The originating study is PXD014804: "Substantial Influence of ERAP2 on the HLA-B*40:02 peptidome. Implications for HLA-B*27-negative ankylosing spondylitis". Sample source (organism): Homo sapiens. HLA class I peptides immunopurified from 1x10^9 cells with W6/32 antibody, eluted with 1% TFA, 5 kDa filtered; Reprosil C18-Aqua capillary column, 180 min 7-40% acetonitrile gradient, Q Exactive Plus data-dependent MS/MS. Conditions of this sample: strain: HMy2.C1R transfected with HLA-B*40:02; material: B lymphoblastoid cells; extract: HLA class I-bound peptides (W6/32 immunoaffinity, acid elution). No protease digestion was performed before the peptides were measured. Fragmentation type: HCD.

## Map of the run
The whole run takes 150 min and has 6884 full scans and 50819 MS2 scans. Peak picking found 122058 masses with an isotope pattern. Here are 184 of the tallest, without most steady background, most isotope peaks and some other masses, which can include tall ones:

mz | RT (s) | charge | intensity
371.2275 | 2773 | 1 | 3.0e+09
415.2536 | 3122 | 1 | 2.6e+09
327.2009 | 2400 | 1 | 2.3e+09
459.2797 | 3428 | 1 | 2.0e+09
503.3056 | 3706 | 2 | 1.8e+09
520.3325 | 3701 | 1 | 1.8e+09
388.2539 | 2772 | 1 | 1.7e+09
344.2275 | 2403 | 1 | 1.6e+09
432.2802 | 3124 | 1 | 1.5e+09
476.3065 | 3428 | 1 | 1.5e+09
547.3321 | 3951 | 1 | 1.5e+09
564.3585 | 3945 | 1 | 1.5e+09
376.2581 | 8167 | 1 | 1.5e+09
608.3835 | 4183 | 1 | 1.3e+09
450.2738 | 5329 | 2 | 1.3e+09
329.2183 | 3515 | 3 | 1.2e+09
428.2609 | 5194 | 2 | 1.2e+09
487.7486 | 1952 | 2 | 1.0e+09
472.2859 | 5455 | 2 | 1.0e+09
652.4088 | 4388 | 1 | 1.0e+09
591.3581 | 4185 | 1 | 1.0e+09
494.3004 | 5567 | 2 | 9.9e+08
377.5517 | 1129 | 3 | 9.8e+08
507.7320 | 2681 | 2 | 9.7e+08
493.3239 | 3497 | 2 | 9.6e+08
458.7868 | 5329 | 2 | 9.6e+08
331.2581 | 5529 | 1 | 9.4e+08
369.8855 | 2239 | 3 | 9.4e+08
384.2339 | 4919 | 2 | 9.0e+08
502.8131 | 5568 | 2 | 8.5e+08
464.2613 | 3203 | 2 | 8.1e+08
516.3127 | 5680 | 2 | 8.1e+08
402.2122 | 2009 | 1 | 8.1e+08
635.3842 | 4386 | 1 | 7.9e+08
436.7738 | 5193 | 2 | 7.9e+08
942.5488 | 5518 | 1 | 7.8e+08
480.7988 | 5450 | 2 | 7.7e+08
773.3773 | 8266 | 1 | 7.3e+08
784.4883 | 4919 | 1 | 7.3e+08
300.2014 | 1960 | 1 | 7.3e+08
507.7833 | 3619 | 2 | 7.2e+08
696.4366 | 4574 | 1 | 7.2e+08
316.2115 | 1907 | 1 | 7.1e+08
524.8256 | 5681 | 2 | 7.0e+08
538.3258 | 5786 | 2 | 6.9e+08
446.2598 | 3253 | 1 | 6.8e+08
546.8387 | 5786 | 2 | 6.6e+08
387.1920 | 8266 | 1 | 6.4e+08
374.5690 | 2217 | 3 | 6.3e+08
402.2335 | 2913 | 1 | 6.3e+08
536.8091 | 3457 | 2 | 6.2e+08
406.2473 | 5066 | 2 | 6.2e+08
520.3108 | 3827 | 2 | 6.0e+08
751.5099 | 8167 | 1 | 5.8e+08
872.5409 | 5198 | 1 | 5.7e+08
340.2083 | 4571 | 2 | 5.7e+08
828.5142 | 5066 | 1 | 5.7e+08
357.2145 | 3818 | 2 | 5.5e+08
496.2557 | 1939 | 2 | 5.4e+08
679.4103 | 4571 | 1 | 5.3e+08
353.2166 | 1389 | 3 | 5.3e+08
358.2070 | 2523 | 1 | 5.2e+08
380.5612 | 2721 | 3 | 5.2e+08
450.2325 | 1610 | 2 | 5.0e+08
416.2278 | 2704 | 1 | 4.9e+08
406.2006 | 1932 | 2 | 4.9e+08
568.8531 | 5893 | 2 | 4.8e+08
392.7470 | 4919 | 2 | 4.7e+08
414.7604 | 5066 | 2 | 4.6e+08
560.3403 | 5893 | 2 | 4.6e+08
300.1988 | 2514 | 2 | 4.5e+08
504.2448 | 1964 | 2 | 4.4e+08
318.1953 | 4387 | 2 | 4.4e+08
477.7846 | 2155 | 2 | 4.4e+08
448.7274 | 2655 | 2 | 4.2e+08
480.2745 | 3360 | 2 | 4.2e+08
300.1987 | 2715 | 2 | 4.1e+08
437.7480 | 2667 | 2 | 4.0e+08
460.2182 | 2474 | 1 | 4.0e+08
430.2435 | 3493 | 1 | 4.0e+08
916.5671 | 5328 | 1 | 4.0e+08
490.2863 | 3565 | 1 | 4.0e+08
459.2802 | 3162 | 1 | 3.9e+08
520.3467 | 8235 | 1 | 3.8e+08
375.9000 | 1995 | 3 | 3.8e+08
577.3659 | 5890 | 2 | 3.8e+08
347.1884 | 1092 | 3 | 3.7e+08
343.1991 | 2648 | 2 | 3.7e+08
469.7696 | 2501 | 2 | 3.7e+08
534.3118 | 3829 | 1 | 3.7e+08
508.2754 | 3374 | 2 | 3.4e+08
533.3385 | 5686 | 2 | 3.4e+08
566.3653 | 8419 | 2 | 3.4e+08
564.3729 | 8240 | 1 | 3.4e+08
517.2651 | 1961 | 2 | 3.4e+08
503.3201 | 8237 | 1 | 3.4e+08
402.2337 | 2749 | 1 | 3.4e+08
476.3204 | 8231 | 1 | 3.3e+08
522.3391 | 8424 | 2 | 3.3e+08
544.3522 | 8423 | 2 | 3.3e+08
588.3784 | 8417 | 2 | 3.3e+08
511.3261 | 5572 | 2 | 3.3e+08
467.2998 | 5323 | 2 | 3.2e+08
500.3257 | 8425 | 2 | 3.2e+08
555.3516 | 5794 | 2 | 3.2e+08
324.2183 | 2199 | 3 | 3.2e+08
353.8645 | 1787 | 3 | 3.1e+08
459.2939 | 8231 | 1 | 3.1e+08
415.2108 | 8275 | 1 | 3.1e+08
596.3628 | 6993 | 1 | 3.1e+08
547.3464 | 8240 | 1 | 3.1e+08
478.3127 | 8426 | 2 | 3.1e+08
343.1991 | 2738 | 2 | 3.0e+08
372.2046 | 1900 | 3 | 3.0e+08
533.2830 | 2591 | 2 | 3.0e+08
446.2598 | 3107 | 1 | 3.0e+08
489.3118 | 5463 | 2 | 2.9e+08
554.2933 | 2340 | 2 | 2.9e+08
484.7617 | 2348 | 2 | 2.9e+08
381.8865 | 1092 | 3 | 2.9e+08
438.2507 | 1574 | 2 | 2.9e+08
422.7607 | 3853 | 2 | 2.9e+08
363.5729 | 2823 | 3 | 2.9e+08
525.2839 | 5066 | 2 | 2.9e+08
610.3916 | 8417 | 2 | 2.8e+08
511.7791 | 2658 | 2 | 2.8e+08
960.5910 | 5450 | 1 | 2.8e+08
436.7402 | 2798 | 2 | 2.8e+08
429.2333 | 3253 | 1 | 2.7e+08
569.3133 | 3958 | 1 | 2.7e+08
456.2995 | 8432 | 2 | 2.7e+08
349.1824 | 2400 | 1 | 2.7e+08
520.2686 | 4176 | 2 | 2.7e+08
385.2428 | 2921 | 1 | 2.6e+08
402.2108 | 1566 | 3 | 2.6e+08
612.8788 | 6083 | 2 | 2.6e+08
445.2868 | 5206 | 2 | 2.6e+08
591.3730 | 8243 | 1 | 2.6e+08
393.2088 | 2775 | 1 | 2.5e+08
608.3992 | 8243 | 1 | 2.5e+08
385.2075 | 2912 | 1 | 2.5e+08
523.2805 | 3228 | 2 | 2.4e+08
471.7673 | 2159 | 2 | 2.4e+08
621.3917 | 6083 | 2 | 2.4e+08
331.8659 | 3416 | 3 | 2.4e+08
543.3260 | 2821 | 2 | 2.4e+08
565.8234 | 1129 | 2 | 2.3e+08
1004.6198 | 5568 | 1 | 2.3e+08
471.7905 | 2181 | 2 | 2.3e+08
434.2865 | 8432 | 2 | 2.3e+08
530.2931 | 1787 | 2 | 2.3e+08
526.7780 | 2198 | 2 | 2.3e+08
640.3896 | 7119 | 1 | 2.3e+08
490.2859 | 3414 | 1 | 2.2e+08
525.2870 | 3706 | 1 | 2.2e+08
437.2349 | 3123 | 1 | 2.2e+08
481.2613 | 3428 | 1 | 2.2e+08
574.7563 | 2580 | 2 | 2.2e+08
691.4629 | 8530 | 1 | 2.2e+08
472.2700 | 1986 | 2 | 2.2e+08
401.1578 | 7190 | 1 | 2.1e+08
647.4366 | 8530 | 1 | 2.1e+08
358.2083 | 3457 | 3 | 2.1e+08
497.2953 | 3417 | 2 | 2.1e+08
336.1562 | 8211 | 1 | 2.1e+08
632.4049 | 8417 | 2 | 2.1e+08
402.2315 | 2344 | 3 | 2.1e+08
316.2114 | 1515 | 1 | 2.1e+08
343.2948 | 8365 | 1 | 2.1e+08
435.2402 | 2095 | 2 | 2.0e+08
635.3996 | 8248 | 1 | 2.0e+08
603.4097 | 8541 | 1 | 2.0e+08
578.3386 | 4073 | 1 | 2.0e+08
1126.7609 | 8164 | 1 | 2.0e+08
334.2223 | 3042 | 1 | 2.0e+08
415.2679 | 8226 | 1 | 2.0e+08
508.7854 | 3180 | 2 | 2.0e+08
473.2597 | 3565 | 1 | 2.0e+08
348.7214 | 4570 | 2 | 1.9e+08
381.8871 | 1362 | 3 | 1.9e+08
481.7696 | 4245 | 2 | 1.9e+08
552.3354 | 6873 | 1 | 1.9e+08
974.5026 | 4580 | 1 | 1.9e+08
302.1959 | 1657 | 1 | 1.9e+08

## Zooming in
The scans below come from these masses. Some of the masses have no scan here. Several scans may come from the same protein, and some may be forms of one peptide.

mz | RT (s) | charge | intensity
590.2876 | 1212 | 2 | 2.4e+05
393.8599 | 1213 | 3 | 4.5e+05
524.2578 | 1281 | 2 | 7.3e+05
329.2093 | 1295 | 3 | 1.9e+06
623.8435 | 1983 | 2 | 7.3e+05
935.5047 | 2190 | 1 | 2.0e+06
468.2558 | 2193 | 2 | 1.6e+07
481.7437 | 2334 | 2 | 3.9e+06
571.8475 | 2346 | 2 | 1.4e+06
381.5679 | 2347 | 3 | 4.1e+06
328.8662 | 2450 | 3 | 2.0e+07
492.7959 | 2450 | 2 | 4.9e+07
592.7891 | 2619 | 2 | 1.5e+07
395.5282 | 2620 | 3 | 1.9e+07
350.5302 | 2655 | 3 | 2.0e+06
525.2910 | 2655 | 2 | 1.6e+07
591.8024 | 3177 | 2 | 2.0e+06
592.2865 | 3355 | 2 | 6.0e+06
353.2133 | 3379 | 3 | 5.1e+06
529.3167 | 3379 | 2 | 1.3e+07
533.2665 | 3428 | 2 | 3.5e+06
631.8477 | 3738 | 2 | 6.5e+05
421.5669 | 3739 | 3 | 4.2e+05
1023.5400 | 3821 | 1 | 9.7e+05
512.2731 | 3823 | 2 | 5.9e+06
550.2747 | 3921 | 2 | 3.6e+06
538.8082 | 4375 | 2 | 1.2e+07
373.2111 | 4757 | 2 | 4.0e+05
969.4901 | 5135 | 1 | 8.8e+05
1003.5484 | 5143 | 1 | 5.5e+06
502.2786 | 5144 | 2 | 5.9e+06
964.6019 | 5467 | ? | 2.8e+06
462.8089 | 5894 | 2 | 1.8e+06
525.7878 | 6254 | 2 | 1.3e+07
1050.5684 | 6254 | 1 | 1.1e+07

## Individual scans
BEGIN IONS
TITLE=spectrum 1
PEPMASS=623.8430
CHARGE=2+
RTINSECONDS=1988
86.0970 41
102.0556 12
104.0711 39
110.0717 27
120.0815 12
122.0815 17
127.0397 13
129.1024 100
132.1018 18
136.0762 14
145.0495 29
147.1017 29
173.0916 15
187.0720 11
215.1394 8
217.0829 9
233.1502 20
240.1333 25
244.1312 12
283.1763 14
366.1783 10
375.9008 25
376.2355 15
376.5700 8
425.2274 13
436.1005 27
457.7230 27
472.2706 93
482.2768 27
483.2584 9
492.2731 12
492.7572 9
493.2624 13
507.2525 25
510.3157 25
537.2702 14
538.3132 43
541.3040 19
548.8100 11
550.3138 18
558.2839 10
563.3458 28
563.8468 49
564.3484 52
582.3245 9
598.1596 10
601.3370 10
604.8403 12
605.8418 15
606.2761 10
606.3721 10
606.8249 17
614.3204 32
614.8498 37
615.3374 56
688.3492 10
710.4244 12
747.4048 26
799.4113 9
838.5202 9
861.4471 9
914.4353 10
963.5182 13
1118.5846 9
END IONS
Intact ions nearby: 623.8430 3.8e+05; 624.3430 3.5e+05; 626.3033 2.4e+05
Marked peaks: 537.2702 [y4], 747.4048 [y6], 861.4471 [y7], 1118.5846 [y9], 710.4244 [b6], 838.5202 [b7], 541.3040 [b9^2], 240.1333 [b2-18], 482.2768 [b4-18], 483.2584 [b4-17], 582.3245 [internal-PIKEN], 86.0970 [immonium L/I], 102.0556 [immonium E], 120.0815 [immonium F]
What it could be:
- KEKNPIKENF (near certain, 99%)
From: Coiled-coil domain-containing protein 125 (CCDC125, Q86Z20)

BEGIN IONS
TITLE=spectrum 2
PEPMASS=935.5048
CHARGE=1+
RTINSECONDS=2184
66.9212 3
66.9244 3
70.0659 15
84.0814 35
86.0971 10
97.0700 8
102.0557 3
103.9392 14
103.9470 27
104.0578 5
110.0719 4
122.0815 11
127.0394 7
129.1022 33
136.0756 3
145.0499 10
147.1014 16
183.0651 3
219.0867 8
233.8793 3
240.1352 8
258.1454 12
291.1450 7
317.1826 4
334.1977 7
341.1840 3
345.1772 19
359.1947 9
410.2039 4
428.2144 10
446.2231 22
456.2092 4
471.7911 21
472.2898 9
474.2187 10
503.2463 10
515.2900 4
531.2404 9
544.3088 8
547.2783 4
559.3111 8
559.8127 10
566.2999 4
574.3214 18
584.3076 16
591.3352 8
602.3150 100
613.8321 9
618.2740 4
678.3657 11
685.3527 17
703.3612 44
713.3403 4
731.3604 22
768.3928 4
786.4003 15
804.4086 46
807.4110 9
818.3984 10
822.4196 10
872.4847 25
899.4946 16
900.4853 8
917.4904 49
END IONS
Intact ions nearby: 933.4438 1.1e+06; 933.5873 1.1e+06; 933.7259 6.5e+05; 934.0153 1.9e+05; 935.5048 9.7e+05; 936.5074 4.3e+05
Marked peaks: 334.1977 [y3], 591.3352 [y6], 678.3657 [y7], 807.4110 [y8], 258.1454 [b2], 345.1772 [b3], 446.2231 [b4], 503.2463 [b5], 602.3150 [b6], 703.3612 [b7], 804.4086 [b8], 428.2144 [b4-18], 584.3076 [b6-18], 685.3527 [b7-18], 786.4003 [b8-18], 317.1826 [a3], 574.3214 [a6], 917.4904 [p-18], 359.1947 [internal-TGVT], 84.0814 [immonium K-17], 86.0971 [immonium L/I], 102.0557 [immonium E]
What it could be:
- KESTGVTTL (near certain, 99%)
From: Solute carrier family 53 member 1 (XPR1, Q9UBH6)

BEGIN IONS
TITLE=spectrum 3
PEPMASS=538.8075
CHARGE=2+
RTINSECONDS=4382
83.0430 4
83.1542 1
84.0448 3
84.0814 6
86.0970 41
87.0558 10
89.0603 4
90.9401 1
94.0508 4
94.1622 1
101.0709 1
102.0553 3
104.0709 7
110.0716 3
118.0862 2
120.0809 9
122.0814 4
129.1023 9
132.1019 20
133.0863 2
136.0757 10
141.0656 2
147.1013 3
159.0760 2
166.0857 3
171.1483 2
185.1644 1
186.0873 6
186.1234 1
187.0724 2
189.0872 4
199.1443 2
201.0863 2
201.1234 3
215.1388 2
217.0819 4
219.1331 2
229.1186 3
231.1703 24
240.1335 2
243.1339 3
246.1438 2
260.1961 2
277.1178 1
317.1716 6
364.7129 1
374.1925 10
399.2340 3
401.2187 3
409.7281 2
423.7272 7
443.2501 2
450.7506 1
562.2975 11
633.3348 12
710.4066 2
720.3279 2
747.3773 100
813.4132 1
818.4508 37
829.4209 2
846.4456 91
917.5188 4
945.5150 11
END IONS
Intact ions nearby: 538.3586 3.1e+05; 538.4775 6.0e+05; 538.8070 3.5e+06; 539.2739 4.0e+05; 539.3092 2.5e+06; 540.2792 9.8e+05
Marked peaks: 132.1019 [y1], 231.1703 [y2], 399.2340 [b3], 562.2975 [b4], 633.3348 [b5], 317.1716 [b5^2], 747.3773 [b6], 374.1925 [b6^2], 846.4456 [b7], 423.7272 [b7^2], 945.5150 [b8], 829.4209 [b7-17], 818.4508 [a7], 917.5188 [a8], 171.1483 [internal-VV-28], 186.0873 [internal-AN], 199.1443 [internal-VV], 215.1388 [internal-EL-28], 243.1339 [internal-EL], 84.0448 [immonium E-18], 86.0970 [immonium L/I], 87.0558 [immonium N], 102.0553 [immonium E], 136.0757 [immonium Y]
What it could be:
- RELYANVVL (near certain, 99%)
From: E3 ubiquitin-protein ligase UHRF1 (UHRF1, Q96T88)

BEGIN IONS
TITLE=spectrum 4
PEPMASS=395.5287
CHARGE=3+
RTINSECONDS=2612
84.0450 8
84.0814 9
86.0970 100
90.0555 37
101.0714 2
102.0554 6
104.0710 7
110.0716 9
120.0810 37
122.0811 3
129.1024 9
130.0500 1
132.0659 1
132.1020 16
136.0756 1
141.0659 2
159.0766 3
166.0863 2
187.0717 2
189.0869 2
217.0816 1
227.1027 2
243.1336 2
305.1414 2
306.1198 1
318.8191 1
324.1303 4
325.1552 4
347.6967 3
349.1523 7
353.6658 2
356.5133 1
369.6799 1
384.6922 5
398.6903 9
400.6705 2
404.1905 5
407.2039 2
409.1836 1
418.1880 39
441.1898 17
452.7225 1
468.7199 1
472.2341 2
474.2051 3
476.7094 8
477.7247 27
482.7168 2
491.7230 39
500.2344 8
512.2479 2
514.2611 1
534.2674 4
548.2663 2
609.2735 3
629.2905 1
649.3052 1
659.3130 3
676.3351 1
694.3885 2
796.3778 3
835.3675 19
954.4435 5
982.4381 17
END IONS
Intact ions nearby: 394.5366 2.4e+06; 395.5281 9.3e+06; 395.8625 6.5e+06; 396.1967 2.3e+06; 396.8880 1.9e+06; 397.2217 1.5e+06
Marked peaks: 90.0555 [y1], 187.0717 [b2], 324.1303 [b3], 609.2735 [b5], 305.1414 [b5^2], 353.6658 [b6^2], 835.3675 [b7], 418.1880 [b7^2], 982.4381 [b8], 491.7230 [b8^2], 548.2663 [b9^2], 306.1198 [b3-18], 409.1836 [b7-18^2], 482.7168 [b8-18^2], 159.0766 [a2], 954.4435 [a8], 227.1027 [internal-PE], 512.2479 [internal-ERPE], 84.0450 [immonium E-18], 86.0970 [immonium L/I], 102.0554 [immonium E], 110.0716 [immonium H], 120.0810 [immonium F]
What it could be:
- GEHERPEFIA (near certain, 99%)
From: Cytochrome c oxidase subunit 6A1, mitochondrial (COX6A1, P12074)

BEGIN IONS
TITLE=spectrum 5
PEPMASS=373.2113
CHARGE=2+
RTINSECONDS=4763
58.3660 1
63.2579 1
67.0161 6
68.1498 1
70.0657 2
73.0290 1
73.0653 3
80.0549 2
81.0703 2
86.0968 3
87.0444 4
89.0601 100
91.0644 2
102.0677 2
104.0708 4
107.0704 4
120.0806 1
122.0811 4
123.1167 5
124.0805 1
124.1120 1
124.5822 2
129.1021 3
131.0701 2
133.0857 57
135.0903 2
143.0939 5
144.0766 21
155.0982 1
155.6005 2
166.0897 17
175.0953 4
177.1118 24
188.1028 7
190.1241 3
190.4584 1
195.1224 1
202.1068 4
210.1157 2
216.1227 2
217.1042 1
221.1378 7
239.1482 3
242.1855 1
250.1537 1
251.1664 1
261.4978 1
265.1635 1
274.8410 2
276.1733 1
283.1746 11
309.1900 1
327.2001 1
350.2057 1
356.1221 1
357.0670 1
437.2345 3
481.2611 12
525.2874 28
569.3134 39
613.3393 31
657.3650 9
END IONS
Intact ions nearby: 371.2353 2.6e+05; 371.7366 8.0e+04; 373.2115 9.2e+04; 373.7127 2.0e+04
Marked peaks: none
What it could be: not identified

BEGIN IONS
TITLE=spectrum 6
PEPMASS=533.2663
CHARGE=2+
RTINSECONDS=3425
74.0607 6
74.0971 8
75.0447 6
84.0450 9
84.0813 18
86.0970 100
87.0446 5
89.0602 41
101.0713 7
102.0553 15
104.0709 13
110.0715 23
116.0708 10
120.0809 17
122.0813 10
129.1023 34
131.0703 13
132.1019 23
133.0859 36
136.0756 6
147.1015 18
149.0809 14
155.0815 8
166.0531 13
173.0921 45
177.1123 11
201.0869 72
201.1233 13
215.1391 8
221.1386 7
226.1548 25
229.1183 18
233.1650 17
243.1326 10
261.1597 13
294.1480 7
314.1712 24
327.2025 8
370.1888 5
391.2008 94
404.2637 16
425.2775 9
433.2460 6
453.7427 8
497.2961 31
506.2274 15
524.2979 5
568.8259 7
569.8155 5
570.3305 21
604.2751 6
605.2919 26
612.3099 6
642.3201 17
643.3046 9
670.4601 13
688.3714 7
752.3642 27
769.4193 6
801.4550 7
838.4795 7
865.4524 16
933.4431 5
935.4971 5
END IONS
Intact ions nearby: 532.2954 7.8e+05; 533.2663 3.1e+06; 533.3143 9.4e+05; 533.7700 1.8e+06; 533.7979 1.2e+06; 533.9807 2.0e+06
Marked peaks: 166.0531 [y1], 294.1480 [y2], 391.2008 [y3], 506.2274 [y4], 605.2919 [y5], 752.3642 [y6], 865.4524 [y7], 201.0869 [b2], 314.1712 [b3], 327.2025 [y3-64], 801.4550 [y7-64], 173.0921 [a2], 215.1391 [internal-EL-28], 226.1548 [internal-PK], 233.1650 [internal-LF-28], 243.1326 [internal-EL], 261.1597 [internal-LF], 84.0450 [immonium E-18], 84.0813 [immonium K-17], 86.0970 [immonium L/I], 102.0553 [immonium E], 120.0809 [immonium F]
What it could be:
- AELFVDPKM(+15.99) (near certain, 99%)
From: Probable ATP-dependent RNA helicase DHX37 (DHX37, Q8IY37)

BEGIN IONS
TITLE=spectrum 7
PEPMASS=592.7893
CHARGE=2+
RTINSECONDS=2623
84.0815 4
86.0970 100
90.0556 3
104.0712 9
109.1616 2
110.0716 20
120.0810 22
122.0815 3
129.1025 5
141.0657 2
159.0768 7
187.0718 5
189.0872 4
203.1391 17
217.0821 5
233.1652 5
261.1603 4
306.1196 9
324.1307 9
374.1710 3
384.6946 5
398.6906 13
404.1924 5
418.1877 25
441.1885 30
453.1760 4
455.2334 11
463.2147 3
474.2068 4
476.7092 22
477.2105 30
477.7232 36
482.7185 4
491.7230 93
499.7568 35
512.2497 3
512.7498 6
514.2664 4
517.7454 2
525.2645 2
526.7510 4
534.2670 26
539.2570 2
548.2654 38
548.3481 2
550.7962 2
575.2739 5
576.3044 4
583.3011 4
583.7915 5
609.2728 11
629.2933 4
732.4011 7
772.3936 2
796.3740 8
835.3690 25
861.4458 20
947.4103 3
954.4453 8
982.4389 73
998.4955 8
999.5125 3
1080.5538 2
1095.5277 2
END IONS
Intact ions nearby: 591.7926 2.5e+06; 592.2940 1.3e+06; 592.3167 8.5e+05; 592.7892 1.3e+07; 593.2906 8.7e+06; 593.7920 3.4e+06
Same neutral mass as scan 4, at another charge and at about the same time. The peaks in common include that scan's b3, b5, b7, b7^2, b8, b8^2, b9^2 and y1.
Marked peaks: 90.0556 [y1], 203.1391 [y2], 576.3044 [y5], 732.4011 [y6], 861.4458 [y7], 998.4955 [y8], 499.7568 [y8^2], 187.0718 [b2], 324.1307 [b3], 453.1760 [b4], 609.2728 [b5], 835.3690 [b7], 418.1877 [b7^2], 982.4389 [b8], 491.7230 [b8^2], 1095.5277 [b9], 548.2654 [b9^2], 306.1196 [b3-18], 482.7185 [b8-18^2], 539.2570 [b9-18^2], 159.0768 [a2], 954.4453 [a8], 583.7915 [p-18^2], 233.1652 [internal-FI-28], 261.1603 [internal-FI], 374.1710 [internal-PEF], 512.2497 [internal-ERPE], 86.0970 [immonium L/I], 110.0716 [immonium H], 120.0810 [immonium F]
What it could be:
- GEHERPEFIA (near certain, 99%)
From: Cytochrome c oxidase subunit 6A1, mitochondrial (COX6A1, P12074)

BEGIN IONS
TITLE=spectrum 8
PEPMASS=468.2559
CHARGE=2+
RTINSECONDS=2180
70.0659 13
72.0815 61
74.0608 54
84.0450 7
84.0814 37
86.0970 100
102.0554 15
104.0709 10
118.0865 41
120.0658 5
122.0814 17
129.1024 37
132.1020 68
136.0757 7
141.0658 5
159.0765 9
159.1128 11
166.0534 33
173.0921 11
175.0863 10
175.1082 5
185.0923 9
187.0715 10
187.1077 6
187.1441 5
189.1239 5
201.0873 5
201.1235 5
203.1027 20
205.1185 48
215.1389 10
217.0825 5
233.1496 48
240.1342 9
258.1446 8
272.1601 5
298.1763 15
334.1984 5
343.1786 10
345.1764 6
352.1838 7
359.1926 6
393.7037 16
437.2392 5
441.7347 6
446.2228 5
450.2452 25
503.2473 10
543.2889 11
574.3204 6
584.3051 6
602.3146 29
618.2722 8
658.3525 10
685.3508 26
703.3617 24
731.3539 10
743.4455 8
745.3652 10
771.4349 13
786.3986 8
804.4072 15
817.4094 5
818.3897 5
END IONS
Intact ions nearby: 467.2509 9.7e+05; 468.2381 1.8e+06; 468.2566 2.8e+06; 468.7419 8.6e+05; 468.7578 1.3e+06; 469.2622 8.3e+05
The same neutral mass as scan 2, in a different charge state and at about the same time. Shared peaks include that scan's b2, b3, b4, b5, b6, b7, b8 and y3.
Marked peaks: 132.1020 [y1], 233.1496 [y2], 334.1984 [y3], 258.1446 [b2], 345.1764 [b3], 446.2228 [b4], 503.2473 [b5], 602.3146 [b6], 703.3617 [b7], 352.1838 [b7^2], 804.4072 [b8], 215.1389 [y2-18], 240.1342 [b2-18], 584.3051 [b6-18], 685.3508 [b7-18], 343.1786 [b7-18^2], 786.3986 [b8-18], 393.7037 [b8-18^2], 574.3204 [a6], 141.0658 [internal-TG-18], 159.0765 [internal-TG], 175.1082 [internal-TT-28], 185.0923 [internal-TT-18], 201.1235 [internal-VT], 203.1027 [internal-TT], 217.0825 [internal-ES], 359.1926 [internal-TGVT], 72.0815 [immonium V], 74.0608 [immonium T], 84.0450 [immonium E-18], 84.0814 [immonium K-17], 86.0970 [immonium L/I], 102.0554 [immonium E]
What it could be:
- KESTGVTTL (near certain, 99%)
From: Solute carrier family 53 member 1 (XPR1, Q9UBH6)

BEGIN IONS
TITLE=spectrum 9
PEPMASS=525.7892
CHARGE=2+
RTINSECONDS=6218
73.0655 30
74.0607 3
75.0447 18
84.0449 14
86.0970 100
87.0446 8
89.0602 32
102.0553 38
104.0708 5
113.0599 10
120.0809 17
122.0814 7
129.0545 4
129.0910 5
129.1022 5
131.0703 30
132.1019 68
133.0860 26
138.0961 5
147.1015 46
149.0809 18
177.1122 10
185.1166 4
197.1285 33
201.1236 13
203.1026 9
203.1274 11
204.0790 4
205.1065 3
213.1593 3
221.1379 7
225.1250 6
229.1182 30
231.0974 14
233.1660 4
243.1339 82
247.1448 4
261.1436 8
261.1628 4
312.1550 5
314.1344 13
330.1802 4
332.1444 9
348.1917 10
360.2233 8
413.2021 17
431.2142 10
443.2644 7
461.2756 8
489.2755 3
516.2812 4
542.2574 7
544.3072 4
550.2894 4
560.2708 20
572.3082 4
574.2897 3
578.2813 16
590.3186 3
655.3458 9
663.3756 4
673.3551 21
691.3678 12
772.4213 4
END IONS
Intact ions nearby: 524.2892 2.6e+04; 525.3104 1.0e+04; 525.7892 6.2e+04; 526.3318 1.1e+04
Marked peaks: 132.1019 [y1], 261.1436 [y2], 231.0974 [b2], 332.1444 [b3], 431.2142 [b4], 578.2813 [b5], 691.3678 [b6], 243.1339 [y2-18], 314.1344 [b3-18], 413.2021 [b4-18], 560.2708 [b5-18], 673.3551 [b6-18], 772.4213 [b7-18], 74.0607 [a1], 203.1026 [a2], 550.2894 [a5], 663.3756 [a6], 201.1236 [internal-TV], 213.1593 [internal-IV], 229.1182 [internal-VE], 247.1448 [internal-VF], 330.1802 [internal-TVF-18], 348.1917 [internal-TVF], 461.2756 [internal-TVFI], 84.0449 [immonium E-18], 86.0970 [immonium L/I], 102.0553 [immonium E], 120.0809 [immonium F]
What it could be:
- TETVFIVEI (near certain, 99%)
From: Translocon-associated protein subunit delta (SSR4, P51571)

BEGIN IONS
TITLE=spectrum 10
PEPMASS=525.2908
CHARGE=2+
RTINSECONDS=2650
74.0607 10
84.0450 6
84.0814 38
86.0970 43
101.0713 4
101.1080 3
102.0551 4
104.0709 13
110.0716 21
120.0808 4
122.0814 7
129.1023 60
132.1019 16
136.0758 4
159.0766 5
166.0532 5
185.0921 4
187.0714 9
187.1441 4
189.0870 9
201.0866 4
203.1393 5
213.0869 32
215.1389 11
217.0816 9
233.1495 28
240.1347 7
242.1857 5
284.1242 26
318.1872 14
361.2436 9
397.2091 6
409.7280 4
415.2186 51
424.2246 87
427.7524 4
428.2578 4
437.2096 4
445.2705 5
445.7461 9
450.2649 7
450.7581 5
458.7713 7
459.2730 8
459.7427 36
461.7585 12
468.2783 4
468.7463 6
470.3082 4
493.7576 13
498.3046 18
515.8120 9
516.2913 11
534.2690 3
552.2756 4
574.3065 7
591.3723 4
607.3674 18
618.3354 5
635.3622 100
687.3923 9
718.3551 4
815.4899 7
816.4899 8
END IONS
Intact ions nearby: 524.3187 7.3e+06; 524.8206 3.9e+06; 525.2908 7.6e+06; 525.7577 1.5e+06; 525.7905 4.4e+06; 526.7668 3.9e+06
Marked peaks: 132.1019 [y1], 203.1393 [y2], 415.2186 [y4], 552.2756 [y5], 498.3046 [b4], 635.3622 [b5], 318.1872 [b5^2], 424.2246 [b7^2], 459.7427 [b8^2], 397.2091 [y4-18], 534.2690 [y5-18], 618.3354 [b5-17], 470.3082 [a4], 607.3674 [a5], 159.0766 [internal-DA-28], 185.0921 [internal-PD-28], 187.0714 [internal-DA], 213.0869 [internal-PD], 284.1242 [internal-PDA], 84.0450 [immonium E-18], 86.0970 [immonium L/I], 102.0551 [immonium E], 110.0716 [immonium H]
What it could be:
- RELVHPDAL (near certain, 98%)
From: Cyclin-dependent kinase 4 inhibitor D (CDKN2D, P55273)

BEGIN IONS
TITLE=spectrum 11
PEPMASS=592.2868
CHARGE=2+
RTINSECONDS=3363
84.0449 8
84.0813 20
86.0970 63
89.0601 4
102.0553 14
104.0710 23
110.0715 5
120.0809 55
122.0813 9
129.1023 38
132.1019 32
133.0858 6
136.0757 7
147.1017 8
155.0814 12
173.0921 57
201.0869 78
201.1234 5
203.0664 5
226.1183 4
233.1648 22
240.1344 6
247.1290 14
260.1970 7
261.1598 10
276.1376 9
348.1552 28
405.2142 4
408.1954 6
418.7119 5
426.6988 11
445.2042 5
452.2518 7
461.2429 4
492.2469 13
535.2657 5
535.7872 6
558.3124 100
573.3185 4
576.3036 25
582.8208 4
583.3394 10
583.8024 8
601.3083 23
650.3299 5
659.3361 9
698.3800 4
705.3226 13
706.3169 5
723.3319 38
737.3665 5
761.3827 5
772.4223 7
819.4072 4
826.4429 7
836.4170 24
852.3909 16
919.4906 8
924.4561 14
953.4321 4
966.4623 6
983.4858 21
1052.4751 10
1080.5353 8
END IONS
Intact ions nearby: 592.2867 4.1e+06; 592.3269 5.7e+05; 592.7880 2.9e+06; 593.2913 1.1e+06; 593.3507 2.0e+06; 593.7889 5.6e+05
Marked peaks: 132.1019 [y1], 247.1290 [y2], 576.3036 [y5], 723.3319 [y6], 836.4170 [y7], 418.7119 [y7^2], 983.4858 [y8], 492.2469 [y8^2], 201.0869 [b2], 348.1552 [b3], 461.2429 [b4], 1052.4751 [b9], 659.3361 [y6-64], 705.3226 [y6-18], 772.4223 [y7-64], 919.4906 [y8-64], 966.4623 [y8-17], 173.0921 [a2], 203.0664 [internal-SD], 233.1648 [internal-FL-28], 261.1598 [internal-FL], 276.1376 [internal-M(+15.99)K], 408.1954 [internal-FLM(+15.99)], 445.2042 [internal-KNSD], 84.0449 [immonium E-18], 84.0813 [immonium K-17], 86.0970 [immonium L/I], 102.0553 [immonium E], 120.0809 [immonium F]
What it could be:
- AEFLM(+15.99)KNSDL (near certain, 99%)
From: SHC SH2 domain-binding protein 1 (SHCBP1, Q8NEM2)

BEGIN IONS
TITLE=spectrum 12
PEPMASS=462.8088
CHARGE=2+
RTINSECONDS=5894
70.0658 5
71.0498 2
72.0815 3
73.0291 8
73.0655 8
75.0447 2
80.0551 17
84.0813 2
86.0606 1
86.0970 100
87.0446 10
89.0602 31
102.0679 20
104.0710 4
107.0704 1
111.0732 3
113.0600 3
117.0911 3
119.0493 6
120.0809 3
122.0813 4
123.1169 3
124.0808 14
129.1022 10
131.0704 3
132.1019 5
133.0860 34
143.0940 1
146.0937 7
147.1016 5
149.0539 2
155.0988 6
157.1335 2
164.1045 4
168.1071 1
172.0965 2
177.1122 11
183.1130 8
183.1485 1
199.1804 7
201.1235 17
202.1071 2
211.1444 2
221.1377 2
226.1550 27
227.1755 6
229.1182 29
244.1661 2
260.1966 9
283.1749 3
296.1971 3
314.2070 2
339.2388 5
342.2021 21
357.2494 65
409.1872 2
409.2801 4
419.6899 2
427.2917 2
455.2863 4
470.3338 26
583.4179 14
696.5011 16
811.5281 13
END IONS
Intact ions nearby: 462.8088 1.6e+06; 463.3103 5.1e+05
Marked peaks: 132.1019 [y1], 260.1966 [y2], 357.2494 [y3], 470.3338 [y4], 583.4179 [y5], 696.5011 [y6], 811.5281 [y7], 229.1182 [b2], 342.2021 [b3], 455.2863 [b4], 339.2388 [y3-18], 201.1235 [a2], 314.2070 [a3], 427.2917 [a4], 183.1485 [internal-LP-28], 199.1804 [internal-LL-28], 211.1444 [internal-LP], 226.1550 [internal-PK], 227.1755 [internal-LL], 70.0658 [immonium P], 84.0813 [immonium K-17], 86.0970 [immonium L/I]
What it could be:
- LDLLLPKL (near certain, 99%)
From: Adenylosuccinate lyase (ADSL, P30566)

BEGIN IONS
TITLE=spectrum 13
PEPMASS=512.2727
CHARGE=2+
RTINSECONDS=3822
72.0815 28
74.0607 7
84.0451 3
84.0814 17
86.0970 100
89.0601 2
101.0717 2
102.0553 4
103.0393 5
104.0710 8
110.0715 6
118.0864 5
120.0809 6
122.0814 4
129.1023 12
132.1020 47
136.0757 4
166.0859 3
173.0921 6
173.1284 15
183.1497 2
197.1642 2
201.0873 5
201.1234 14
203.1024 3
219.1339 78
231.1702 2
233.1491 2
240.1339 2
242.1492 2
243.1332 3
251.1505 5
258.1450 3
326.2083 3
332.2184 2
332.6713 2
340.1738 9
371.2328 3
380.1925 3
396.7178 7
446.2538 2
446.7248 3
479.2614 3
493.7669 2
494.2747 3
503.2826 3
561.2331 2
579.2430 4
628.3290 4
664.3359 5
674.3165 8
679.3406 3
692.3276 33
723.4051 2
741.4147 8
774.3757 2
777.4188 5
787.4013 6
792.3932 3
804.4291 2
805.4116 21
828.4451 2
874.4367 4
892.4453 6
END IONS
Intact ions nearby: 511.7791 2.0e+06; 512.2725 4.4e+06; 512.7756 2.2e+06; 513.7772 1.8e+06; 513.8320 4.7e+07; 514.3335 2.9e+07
Marked peaks: 132.1020 [y1], 219.1339 [y2], 332.2184 [y3], 258.1450 [b2], 579.2430 [b5], 692.3276 [b6], 805.4116 [b7], 892.4453 [b8], 446.7248 [b8^2], 201.1234 [y2-18], 240.1339 [b2-18], 561.2331 [b5-18], 628.3290 [b6-64], 674.3165 [b6-18], 741.4147 [b7-64], 787.4013 [b7-18], 828.4451 [b8-64], 874.4367 [b8-18], 664.3359 [a6], 777.4188 [a7], 84.0451 [immonium E-18], 84.0814 [immonium K-17], 86.0970 [immonium L/I], 102.0553 [immonium E]
What it could be:
- KEM(+15.99)SSIISL (near certain, 99%)
From: Centromere protein F (CENPF, P49454)

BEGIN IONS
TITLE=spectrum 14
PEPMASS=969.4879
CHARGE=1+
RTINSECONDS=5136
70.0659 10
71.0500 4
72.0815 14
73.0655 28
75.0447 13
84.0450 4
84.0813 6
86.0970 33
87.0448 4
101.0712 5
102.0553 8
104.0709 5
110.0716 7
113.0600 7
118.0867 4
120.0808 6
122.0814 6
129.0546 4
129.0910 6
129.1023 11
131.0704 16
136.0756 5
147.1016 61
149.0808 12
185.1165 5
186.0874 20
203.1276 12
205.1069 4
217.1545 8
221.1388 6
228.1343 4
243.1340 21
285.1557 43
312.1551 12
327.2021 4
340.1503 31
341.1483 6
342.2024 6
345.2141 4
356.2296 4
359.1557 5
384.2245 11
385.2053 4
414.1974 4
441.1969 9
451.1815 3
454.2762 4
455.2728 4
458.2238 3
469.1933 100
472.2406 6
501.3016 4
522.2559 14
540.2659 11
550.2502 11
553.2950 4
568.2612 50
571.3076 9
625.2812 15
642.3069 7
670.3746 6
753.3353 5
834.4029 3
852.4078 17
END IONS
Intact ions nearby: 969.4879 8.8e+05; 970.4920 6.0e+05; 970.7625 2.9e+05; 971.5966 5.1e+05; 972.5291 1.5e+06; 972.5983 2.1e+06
Marked peaks: 118.0867 [y1], 217.1545 [y2], 345.2141 [y3], 501.3016 [y5], 340.1503 [b3], 469.1933 [b4], 568.2612 [b5], 625.2812 [b6], 753.3353 [b7], 852.4078 [b8], 327.2021 [y3-18], 384.2245 [y4-18], 385.2053 [y4-17], 451.1815 [b4-18], 550.2502 [b5-18], 834.4029 [b8-18], 84.0450 [a1], 312.1551 [a3], 441.1969 [a4], 540.2659 [a5], 186.0874 [internal-GQ], 228.1343 [internal-QV], 243.1340 [internal-LE], 285.1557 [internal-VGQ], 342.2024 [internal-LEV], 414.1974 [internal-EVGQ], 72.0815 [immonium V], 86.0970 [immonium L/I], 101.0712 [immonium Q], 102.0553 [immonium E]
What it could be:
- (-17.03)-QDLEVGQVV (near certain, 99%)
From: E3 ubiquitin-protein ligase UHRF1 (UHRF1, Q96T88)

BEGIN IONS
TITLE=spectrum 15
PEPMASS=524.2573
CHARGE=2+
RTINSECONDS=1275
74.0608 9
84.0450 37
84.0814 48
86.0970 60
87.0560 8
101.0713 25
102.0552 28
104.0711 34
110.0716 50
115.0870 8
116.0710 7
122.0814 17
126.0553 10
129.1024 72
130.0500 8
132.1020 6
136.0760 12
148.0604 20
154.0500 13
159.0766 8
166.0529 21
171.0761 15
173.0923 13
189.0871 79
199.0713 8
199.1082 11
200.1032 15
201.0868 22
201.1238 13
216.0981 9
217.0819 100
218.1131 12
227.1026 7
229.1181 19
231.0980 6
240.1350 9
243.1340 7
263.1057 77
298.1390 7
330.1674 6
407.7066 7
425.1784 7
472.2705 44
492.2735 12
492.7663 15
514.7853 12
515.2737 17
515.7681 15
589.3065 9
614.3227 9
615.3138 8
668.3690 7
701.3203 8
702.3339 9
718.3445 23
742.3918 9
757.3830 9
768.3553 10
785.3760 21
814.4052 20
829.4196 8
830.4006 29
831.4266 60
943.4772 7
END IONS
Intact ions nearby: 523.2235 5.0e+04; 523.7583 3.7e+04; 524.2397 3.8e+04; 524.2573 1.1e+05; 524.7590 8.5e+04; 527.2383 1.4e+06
Marked peaks: 218.1131 [y2], 589.3065 [y5], 718.3445 [y6], 831.4266 [y7], 217.0819 [b2], 330.1674 [b3], 615.3138 [b5], 702.3339 [b6], 830.4006 [b7], 200.1032 [y2-18], 201.0868 [y2-17], 701.3203 [y6-17], 814.4052 [y7-17], 407.7066 [y7-17^2], 199.0713 [b2-18], 189.0871 [a2], 84.0450 [immonium E-18], 86.0970 [immonium L/I], 101.0713 [immonium Q], 102.0552 [immonium E]
What it could be:
- SELERSQQA (near certain, 99%)
From: Centromere protein F (CENPF, P49454)

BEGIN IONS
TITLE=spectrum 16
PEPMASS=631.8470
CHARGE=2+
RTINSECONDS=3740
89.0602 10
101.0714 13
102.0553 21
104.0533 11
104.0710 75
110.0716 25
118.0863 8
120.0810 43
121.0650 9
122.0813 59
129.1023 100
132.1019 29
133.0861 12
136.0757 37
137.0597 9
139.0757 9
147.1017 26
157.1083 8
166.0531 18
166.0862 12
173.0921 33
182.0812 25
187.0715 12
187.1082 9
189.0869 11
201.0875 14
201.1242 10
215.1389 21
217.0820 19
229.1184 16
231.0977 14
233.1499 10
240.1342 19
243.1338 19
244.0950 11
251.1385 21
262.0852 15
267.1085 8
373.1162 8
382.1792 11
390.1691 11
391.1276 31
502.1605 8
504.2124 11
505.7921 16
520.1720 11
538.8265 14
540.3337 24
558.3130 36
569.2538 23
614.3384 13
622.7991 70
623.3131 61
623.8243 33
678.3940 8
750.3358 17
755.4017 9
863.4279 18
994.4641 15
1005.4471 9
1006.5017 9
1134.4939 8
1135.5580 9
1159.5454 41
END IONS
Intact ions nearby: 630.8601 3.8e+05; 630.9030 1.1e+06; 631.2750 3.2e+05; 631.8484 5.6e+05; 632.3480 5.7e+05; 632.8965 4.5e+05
Marked peaks: 166.0862 [y1], 678.3940 [y6], 755.4017 [b7], 505.7921 [b9^2], 102.0553 [immonium E], 120.0810 [immonium F]
What it could be:
- REAVEAVVRSF (very likely, 90%)
From: LIX1-like protein (LIX1L, Q8IVB5)

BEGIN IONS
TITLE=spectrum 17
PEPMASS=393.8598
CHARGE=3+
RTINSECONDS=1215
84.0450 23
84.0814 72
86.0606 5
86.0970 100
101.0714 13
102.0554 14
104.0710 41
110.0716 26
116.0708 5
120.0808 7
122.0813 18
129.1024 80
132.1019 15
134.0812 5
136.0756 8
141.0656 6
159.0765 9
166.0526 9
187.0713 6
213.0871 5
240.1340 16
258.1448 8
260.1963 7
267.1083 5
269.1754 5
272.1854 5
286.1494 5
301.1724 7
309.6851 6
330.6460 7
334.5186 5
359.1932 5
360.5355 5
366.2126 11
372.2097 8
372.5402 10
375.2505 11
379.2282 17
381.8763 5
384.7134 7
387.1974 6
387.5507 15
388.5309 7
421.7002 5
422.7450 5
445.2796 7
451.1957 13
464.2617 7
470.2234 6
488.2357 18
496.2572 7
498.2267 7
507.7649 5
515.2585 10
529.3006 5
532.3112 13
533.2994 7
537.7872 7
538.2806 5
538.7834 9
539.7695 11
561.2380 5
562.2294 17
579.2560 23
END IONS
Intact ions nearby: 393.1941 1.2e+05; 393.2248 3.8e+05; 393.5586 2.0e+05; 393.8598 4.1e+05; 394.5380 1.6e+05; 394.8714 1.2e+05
Marked peaks: 166.0526 [y1], 451.1957 [y3], 579.2560 [y4], 258.1448 [b2], 359.1932 [b3], 488.2357 [b4], 507.7649 [b8^2], 387.1974 [y3-64], 515.2585 [y4-64], 562.2294 [y4-17], 240.1340 [b2-18], 470.2234 [b4-18], 84.0450 [immonium E-18], 84.0814 [immonium K-17], 86.0970 [immonium L/I], 101.0714 [immonium Q], 102.0554 [immonium E]
What it could be:
- KETELQREM(+15.99) (near certain, 99%)
From: Centromere protein F (CENPF, P49454)

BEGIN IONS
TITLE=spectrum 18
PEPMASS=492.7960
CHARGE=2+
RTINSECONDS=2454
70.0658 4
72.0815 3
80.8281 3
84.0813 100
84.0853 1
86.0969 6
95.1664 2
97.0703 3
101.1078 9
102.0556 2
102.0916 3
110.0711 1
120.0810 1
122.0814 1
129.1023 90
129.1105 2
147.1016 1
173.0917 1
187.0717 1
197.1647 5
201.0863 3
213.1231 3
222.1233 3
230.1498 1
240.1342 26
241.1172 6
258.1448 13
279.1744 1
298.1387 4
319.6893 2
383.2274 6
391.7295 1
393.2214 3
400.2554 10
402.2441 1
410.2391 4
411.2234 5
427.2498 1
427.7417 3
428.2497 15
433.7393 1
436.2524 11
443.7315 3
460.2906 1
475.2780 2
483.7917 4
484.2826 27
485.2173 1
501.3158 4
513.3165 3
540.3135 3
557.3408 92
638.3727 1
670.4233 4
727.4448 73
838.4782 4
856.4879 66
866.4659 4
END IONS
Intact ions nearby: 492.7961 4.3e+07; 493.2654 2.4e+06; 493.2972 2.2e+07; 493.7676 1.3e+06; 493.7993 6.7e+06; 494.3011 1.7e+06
Marked peaks: 460.2906 [y4], 557.3408 [y5], 279.1744 [y5^2], 670.4233 [y6], 727.4448 [y7], 856.4879 [y8], 258.1448 [b2], 428.2497 [b4], 391.7295 [b7^2], 427.2498 [b8^2], 540.3135 [y5-17], 838.4782 [y8-18], 240.1342 [b2-18], 241.1172 [b2-17], 298.1387 [b3-17], 410.2391 [b4-18], 411.2234 [b4-17], 101.1078 [a1], 230.1498 [a2], 400.2554 [a4], 483.7917 [p-18^2], 484.2826 [p-17^2], 187.0717 [internal-EG], 70.0658 [immonium P], 84.0813 [immonium K-17], 86.0969 [immonium L/I], 102.0556 [immonium E]
What it could be:
- KEGLPTRAL (near certain, 99%)
From: Centromere protein F (CENPF, P49454)

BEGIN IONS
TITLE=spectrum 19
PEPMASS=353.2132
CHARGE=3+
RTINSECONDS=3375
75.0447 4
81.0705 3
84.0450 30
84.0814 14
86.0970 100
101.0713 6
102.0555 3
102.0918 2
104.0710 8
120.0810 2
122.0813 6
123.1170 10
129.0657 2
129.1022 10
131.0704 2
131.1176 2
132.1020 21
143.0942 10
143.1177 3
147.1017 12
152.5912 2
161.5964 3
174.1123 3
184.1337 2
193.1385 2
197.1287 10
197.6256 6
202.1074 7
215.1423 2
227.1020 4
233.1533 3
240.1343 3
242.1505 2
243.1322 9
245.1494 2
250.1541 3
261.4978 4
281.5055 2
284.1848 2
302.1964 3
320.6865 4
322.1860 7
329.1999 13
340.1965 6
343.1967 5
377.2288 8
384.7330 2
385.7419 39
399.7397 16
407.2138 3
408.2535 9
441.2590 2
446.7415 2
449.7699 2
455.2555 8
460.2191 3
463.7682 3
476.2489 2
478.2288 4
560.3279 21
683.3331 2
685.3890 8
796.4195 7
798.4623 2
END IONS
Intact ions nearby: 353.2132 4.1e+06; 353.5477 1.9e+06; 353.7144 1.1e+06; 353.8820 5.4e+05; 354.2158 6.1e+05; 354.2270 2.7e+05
Marked peaks: 132.1020 [y1], 685.3890 [b6], 343.1967 [b6^2], 399.7397 [b7^2], 463.7682 [b8^2], 242.1505 [y2-18], 243.1322 [y2-17], 240.1343 [b2-18], 455.2555 [b8-17^2], 84.0450 [immonium E-18], 84.0814 [immonium K-17], 86.0970 [immonium L/I], 101.0713 [immonium Q], 102.0555 [immonium E]
What it could be:
- KEKEGILQL (very likely, 90%)
From: Lysine-specific demethylase 5C (KDM5C, P41229) (or a close relative)

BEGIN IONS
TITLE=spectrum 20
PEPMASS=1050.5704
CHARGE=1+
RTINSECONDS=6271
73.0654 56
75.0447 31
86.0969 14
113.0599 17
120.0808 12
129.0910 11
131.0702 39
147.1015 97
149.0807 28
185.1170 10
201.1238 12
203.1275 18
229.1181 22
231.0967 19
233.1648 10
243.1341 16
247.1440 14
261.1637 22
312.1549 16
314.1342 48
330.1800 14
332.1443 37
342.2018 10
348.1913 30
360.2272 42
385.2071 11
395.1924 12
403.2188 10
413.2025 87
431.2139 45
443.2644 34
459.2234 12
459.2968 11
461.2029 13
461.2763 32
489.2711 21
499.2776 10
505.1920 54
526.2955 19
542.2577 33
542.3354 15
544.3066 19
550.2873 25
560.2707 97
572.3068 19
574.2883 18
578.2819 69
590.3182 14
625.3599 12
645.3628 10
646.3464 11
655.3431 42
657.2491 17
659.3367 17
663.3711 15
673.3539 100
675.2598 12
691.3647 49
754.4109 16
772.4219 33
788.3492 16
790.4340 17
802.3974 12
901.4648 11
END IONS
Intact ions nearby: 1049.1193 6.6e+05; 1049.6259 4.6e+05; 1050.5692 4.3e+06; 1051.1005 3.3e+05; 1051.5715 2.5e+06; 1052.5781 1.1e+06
The same neutral mass as scan 9, at another charge. Shared peaks include scan 9's b2, b3, b4, b5 and b6.
Marked peaks: 231.0967 [b2], 332.1443 [b3], 431.2139 [b4], 578.2819 [b5], 691.3647 [b6], 790.4340 [b7], 243.1341 [y2-18], 342.2018 [y3-18], 413.2025 [b4-18], 560.2707 [b5-18], 673.3539 [b6-18], 772.4219 [b7-18], 901.4648 [b8-18], 403.2188 [a4], 550.2873 [a5], 663.3711 [a6], 330.1800 [internal-TVF-18], 348.1913 [internal-TVF], 360.2272 [internal-VFI], 459.2968 [internal-VFIV], 461.2763 [internal-TVFI], 489.2711 [internal-FIVE], 86.0969 [immonium L/I], 120.0808 [immonium F]
What it could be:
- TETVFIVEI (near certain, 99%)
From: Translocon-associated protein subunit delta (SSR4, P51571)

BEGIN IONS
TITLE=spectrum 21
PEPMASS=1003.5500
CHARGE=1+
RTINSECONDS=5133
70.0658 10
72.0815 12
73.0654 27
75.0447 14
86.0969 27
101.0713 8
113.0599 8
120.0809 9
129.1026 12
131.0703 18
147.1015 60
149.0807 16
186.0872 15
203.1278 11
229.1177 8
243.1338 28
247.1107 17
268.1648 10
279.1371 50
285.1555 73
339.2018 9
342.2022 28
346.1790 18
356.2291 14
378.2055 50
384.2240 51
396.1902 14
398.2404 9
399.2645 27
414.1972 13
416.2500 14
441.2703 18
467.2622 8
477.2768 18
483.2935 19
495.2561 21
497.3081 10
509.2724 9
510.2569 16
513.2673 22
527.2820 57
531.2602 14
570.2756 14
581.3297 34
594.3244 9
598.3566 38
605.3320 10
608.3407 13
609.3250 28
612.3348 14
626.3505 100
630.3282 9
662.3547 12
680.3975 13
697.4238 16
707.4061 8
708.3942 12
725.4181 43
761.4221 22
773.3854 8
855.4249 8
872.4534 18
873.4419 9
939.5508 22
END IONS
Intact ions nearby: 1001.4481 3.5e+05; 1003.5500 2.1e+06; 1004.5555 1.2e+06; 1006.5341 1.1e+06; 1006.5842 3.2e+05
Marked peaks: 279.1371 [y2], 378.2055 [y3], 477.2768 [y4], 605.3320 [y5], 662.3547 [y6], 761.4221 [y7], 243.1338 [b2], 342.2022 [b3], 527.2820 [b5], 626.3505 [b6], 725.4181 [b7], 872.4534 [b8], 873.4419 [y8-17], 509.2724 [b5-18], 510.2569 [b5-17], 608.3407 [b6-18], 609.3250 [b6-17], 707.4061 [b7-18], 708.3942 [b7-17], 855.4249 [b8-17], 598.3566 [a6], 697.4238 [a7], 939.5508 [p-64], 186.0872 [internal-GQ], 229.1177 [internal-EV], 247.1107 [internal-VM(+15.99)], 285.1555 [internal-VGQ], 346.1790 [internal-VVM(+15.99)], 384.2240 [internal-VGQV], 414.1972 [internal-EVGQ], 72.0815 [immonium V], 86.0969 [immonium L/I], 101.0713 [immonium Q]
What it could be:
- LEVGQVVM(+15.99)L (near certain, 99%)
From: E3 ubiquitin-protein ligase UHRF1 (UHRF1, Q96T88)

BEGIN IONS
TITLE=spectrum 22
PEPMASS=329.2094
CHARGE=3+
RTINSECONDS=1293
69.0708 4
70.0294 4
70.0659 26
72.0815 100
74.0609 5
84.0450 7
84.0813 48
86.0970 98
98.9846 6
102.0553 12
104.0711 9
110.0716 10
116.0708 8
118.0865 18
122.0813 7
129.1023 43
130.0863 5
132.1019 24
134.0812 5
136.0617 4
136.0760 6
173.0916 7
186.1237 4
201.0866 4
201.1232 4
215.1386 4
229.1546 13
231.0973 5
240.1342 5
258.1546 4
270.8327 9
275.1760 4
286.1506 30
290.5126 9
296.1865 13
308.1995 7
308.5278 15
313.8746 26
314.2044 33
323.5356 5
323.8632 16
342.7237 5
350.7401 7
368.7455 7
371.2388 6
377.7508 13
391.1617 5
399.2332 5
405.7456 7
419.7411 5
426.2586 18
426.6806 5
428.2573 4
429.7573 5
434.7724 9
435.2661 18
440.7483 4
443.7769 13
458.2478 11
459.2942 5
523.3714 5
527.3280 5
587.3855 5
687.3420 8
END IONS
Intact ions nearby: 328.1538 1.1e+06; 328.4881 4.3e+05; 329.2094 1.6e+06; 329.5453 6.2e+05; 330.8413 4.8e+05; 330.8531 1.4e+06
Marked peaks: 118.0865 [y1], 459.2942 [y4], 587.3855 [y5], 350.7401 [y6^2], 286.1506 [b2], 399.2332 [b3], 527.3280 [b4], 377.7508 [b6^2], 434.7724 [b7^2], 368.7455 [b6-18^2], 426.2586 [b7-17^2], 258.1546 [a2], 371.2388 [a3], 323.5356 [p-17^3], 72.0815 [immonium V], 84.0450 [immonium E-18], 84.0813 [immonium K-17], 86.0970 [immonium L/I], 102.0553 [immonium E]
What it could be:
- REIKKVNV (near certain, 99%)
From: ZZ-type zinc finger-containing protein 3 (ZZZ3, Q8IYH5)

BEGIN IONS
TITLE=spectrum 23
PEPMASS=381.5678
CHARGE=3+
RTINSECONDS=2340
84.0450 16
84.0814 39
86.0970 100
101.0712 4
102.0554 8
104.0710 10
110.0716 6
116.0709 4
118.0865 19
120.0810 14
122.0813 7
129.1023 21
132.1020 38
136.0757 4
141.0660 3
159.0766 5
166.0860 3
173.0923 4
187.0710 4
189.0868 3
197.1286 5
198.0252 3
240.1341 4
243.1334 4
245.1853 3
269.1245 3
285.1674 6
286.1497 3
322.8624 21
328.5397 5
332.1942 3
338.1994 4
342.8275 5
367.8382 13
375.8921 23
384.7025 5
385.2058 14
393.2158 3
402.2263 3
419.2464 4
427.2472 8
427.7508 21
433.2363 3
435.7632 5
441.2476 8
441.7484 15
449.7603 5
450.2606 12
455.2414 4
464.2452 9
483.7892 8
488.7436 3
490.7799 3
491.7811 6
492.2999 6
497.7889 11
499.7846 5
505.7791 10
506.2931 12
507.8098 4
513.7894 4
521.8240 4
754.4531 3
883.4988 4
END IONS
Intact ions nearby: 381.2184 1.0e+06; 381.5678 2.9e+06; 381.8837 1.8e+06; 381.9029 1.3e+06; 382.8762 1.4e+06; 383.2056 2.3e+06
Marked peaks: 132.1020 [y1], 245.1853 [y2], 507.8098 [y8^2], 393.2158 [b6^2], 449.7603 [b7^2], 506.2931 [b8^2], 240.1341 [b2-18], 384.7025 [b6-17^2], 441.2476 [b7-17^2], 497.7889 [b8-17^2], 375.8921 [p-17^3], 84.0450 [immonium E-18], 84.0814 [immonium K-17], 86.0970 [immonium L/I], 102.0554 [immonium E]
What it could be:
- KEKENRLLL (near certain, 98%)
From: Zinc finger CCHC domain-containing protein 10 (ZCCHC10, Q8TBK6)

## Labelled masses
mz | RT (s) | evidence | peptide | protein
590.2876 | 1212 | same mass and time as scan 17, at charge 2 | KETELQREM(+15.99) | CENPF
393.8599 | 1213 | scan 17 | KETELQREM(+15.99) | CENPF
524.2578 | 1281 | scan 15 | SELERSQQA | CENPF
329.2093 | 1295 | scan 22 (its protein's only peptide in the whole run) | REIKKVNV | ZZZ3 (rests on one peptide)
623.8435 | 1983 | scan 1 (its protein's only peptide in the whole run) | KEKNPIKENF | CCDC125 (rests on one peptide)
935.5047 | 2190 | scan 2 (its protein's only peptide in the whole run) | KESTGVTTL | XPR1 (rests on one peptide)
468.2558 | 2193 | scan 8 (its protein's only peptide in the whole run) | KESTGVTTL | XPR1 (rests on one peptide)
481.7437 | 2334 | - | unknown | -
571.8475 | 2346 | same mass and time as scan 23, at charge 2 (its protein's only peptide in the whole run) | KEKENRLLL | ZCCHC10 (rests on one peptide)
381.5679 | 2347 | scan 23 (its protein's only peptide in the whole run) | KEKENRLLL | ZCCHC10 (rests on one peptide)
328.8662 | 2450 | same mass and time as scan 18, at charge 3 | KEGLPTRAL | CENPF
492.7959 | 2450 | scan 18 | KEGLPTRAL | CENPF
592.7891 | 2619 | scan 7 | GEHERPEFIA | COX6A1
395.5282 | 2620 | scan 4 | GEHERPEFIA | COX6A1
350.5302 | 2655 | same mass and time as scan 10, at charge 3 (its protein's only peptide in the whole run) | RELVHPDAL | CDKN2D (rests on one peptide)
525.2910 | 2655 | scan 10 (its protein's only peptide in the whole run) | RELVHPDAL | CDKN2D (rests on one peptide)
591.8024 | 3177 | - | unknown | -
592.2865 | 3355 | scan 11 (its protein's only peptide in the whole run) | AEFLM(+15.99)KNSDL | SHCBP1 (rests on one peptide)
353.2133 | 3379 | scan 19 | KEKEGILQL | KDM5C (or a close relative)
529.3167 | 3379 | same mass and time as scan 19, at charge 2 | KEKEGILQL | KDM5C (or a close relative)
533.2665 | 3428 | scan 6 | AELFVDPKM(+15.99) | DHX37
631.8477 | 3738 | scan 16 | REAVEAVVRSF | LIX1L
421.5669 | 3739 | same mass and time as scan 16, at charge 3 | REAVEAVVRSF | LIX1L
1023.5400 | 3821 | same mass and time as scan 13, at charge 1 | KEM(+15.99)SSIISL | CENPF
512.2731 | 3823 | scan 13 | KEM(+15.99)SSIISL | CENPF
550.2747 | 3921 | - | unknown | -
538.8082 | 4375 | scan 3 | RELYANVVL | UHRF1
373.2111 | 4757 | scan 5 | unknown | -
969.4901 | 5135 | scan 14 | (-17.03)-QDLEVGQVV | UHRF1
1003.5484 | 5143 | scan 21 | LEVGQVVM(+15.99)L | UHRF1
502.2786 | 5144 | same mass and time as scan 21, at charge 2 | LEVGQVVM(+15.99)L | UHRF1
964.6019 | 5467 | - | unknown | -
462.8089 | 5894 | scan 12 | LDLLLPKL | ADSL
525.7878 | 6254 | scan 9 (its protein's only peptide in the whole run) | TETVFIVEI | SSR4 (rests on one peptide)
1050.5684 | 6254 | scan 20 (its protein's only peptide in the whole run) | TETVFIVEI | SSR4 (rests on one peptide)

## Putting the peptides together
- Scans 3, 14 and 21: 3 peptides of E3 ubiquitin-protein ligase UHRF1 (UHRF1, Q96T88). These scans cover residues 215-225 and 253-261 of its 793 residues.
- Scans 13, 15, 17 and 18: 4 peptides of Centromere protein F (CENPF, P49454). These scans cover residues 9-17, 123-131, 956-964 and 2617-2625 of its 3114 residues.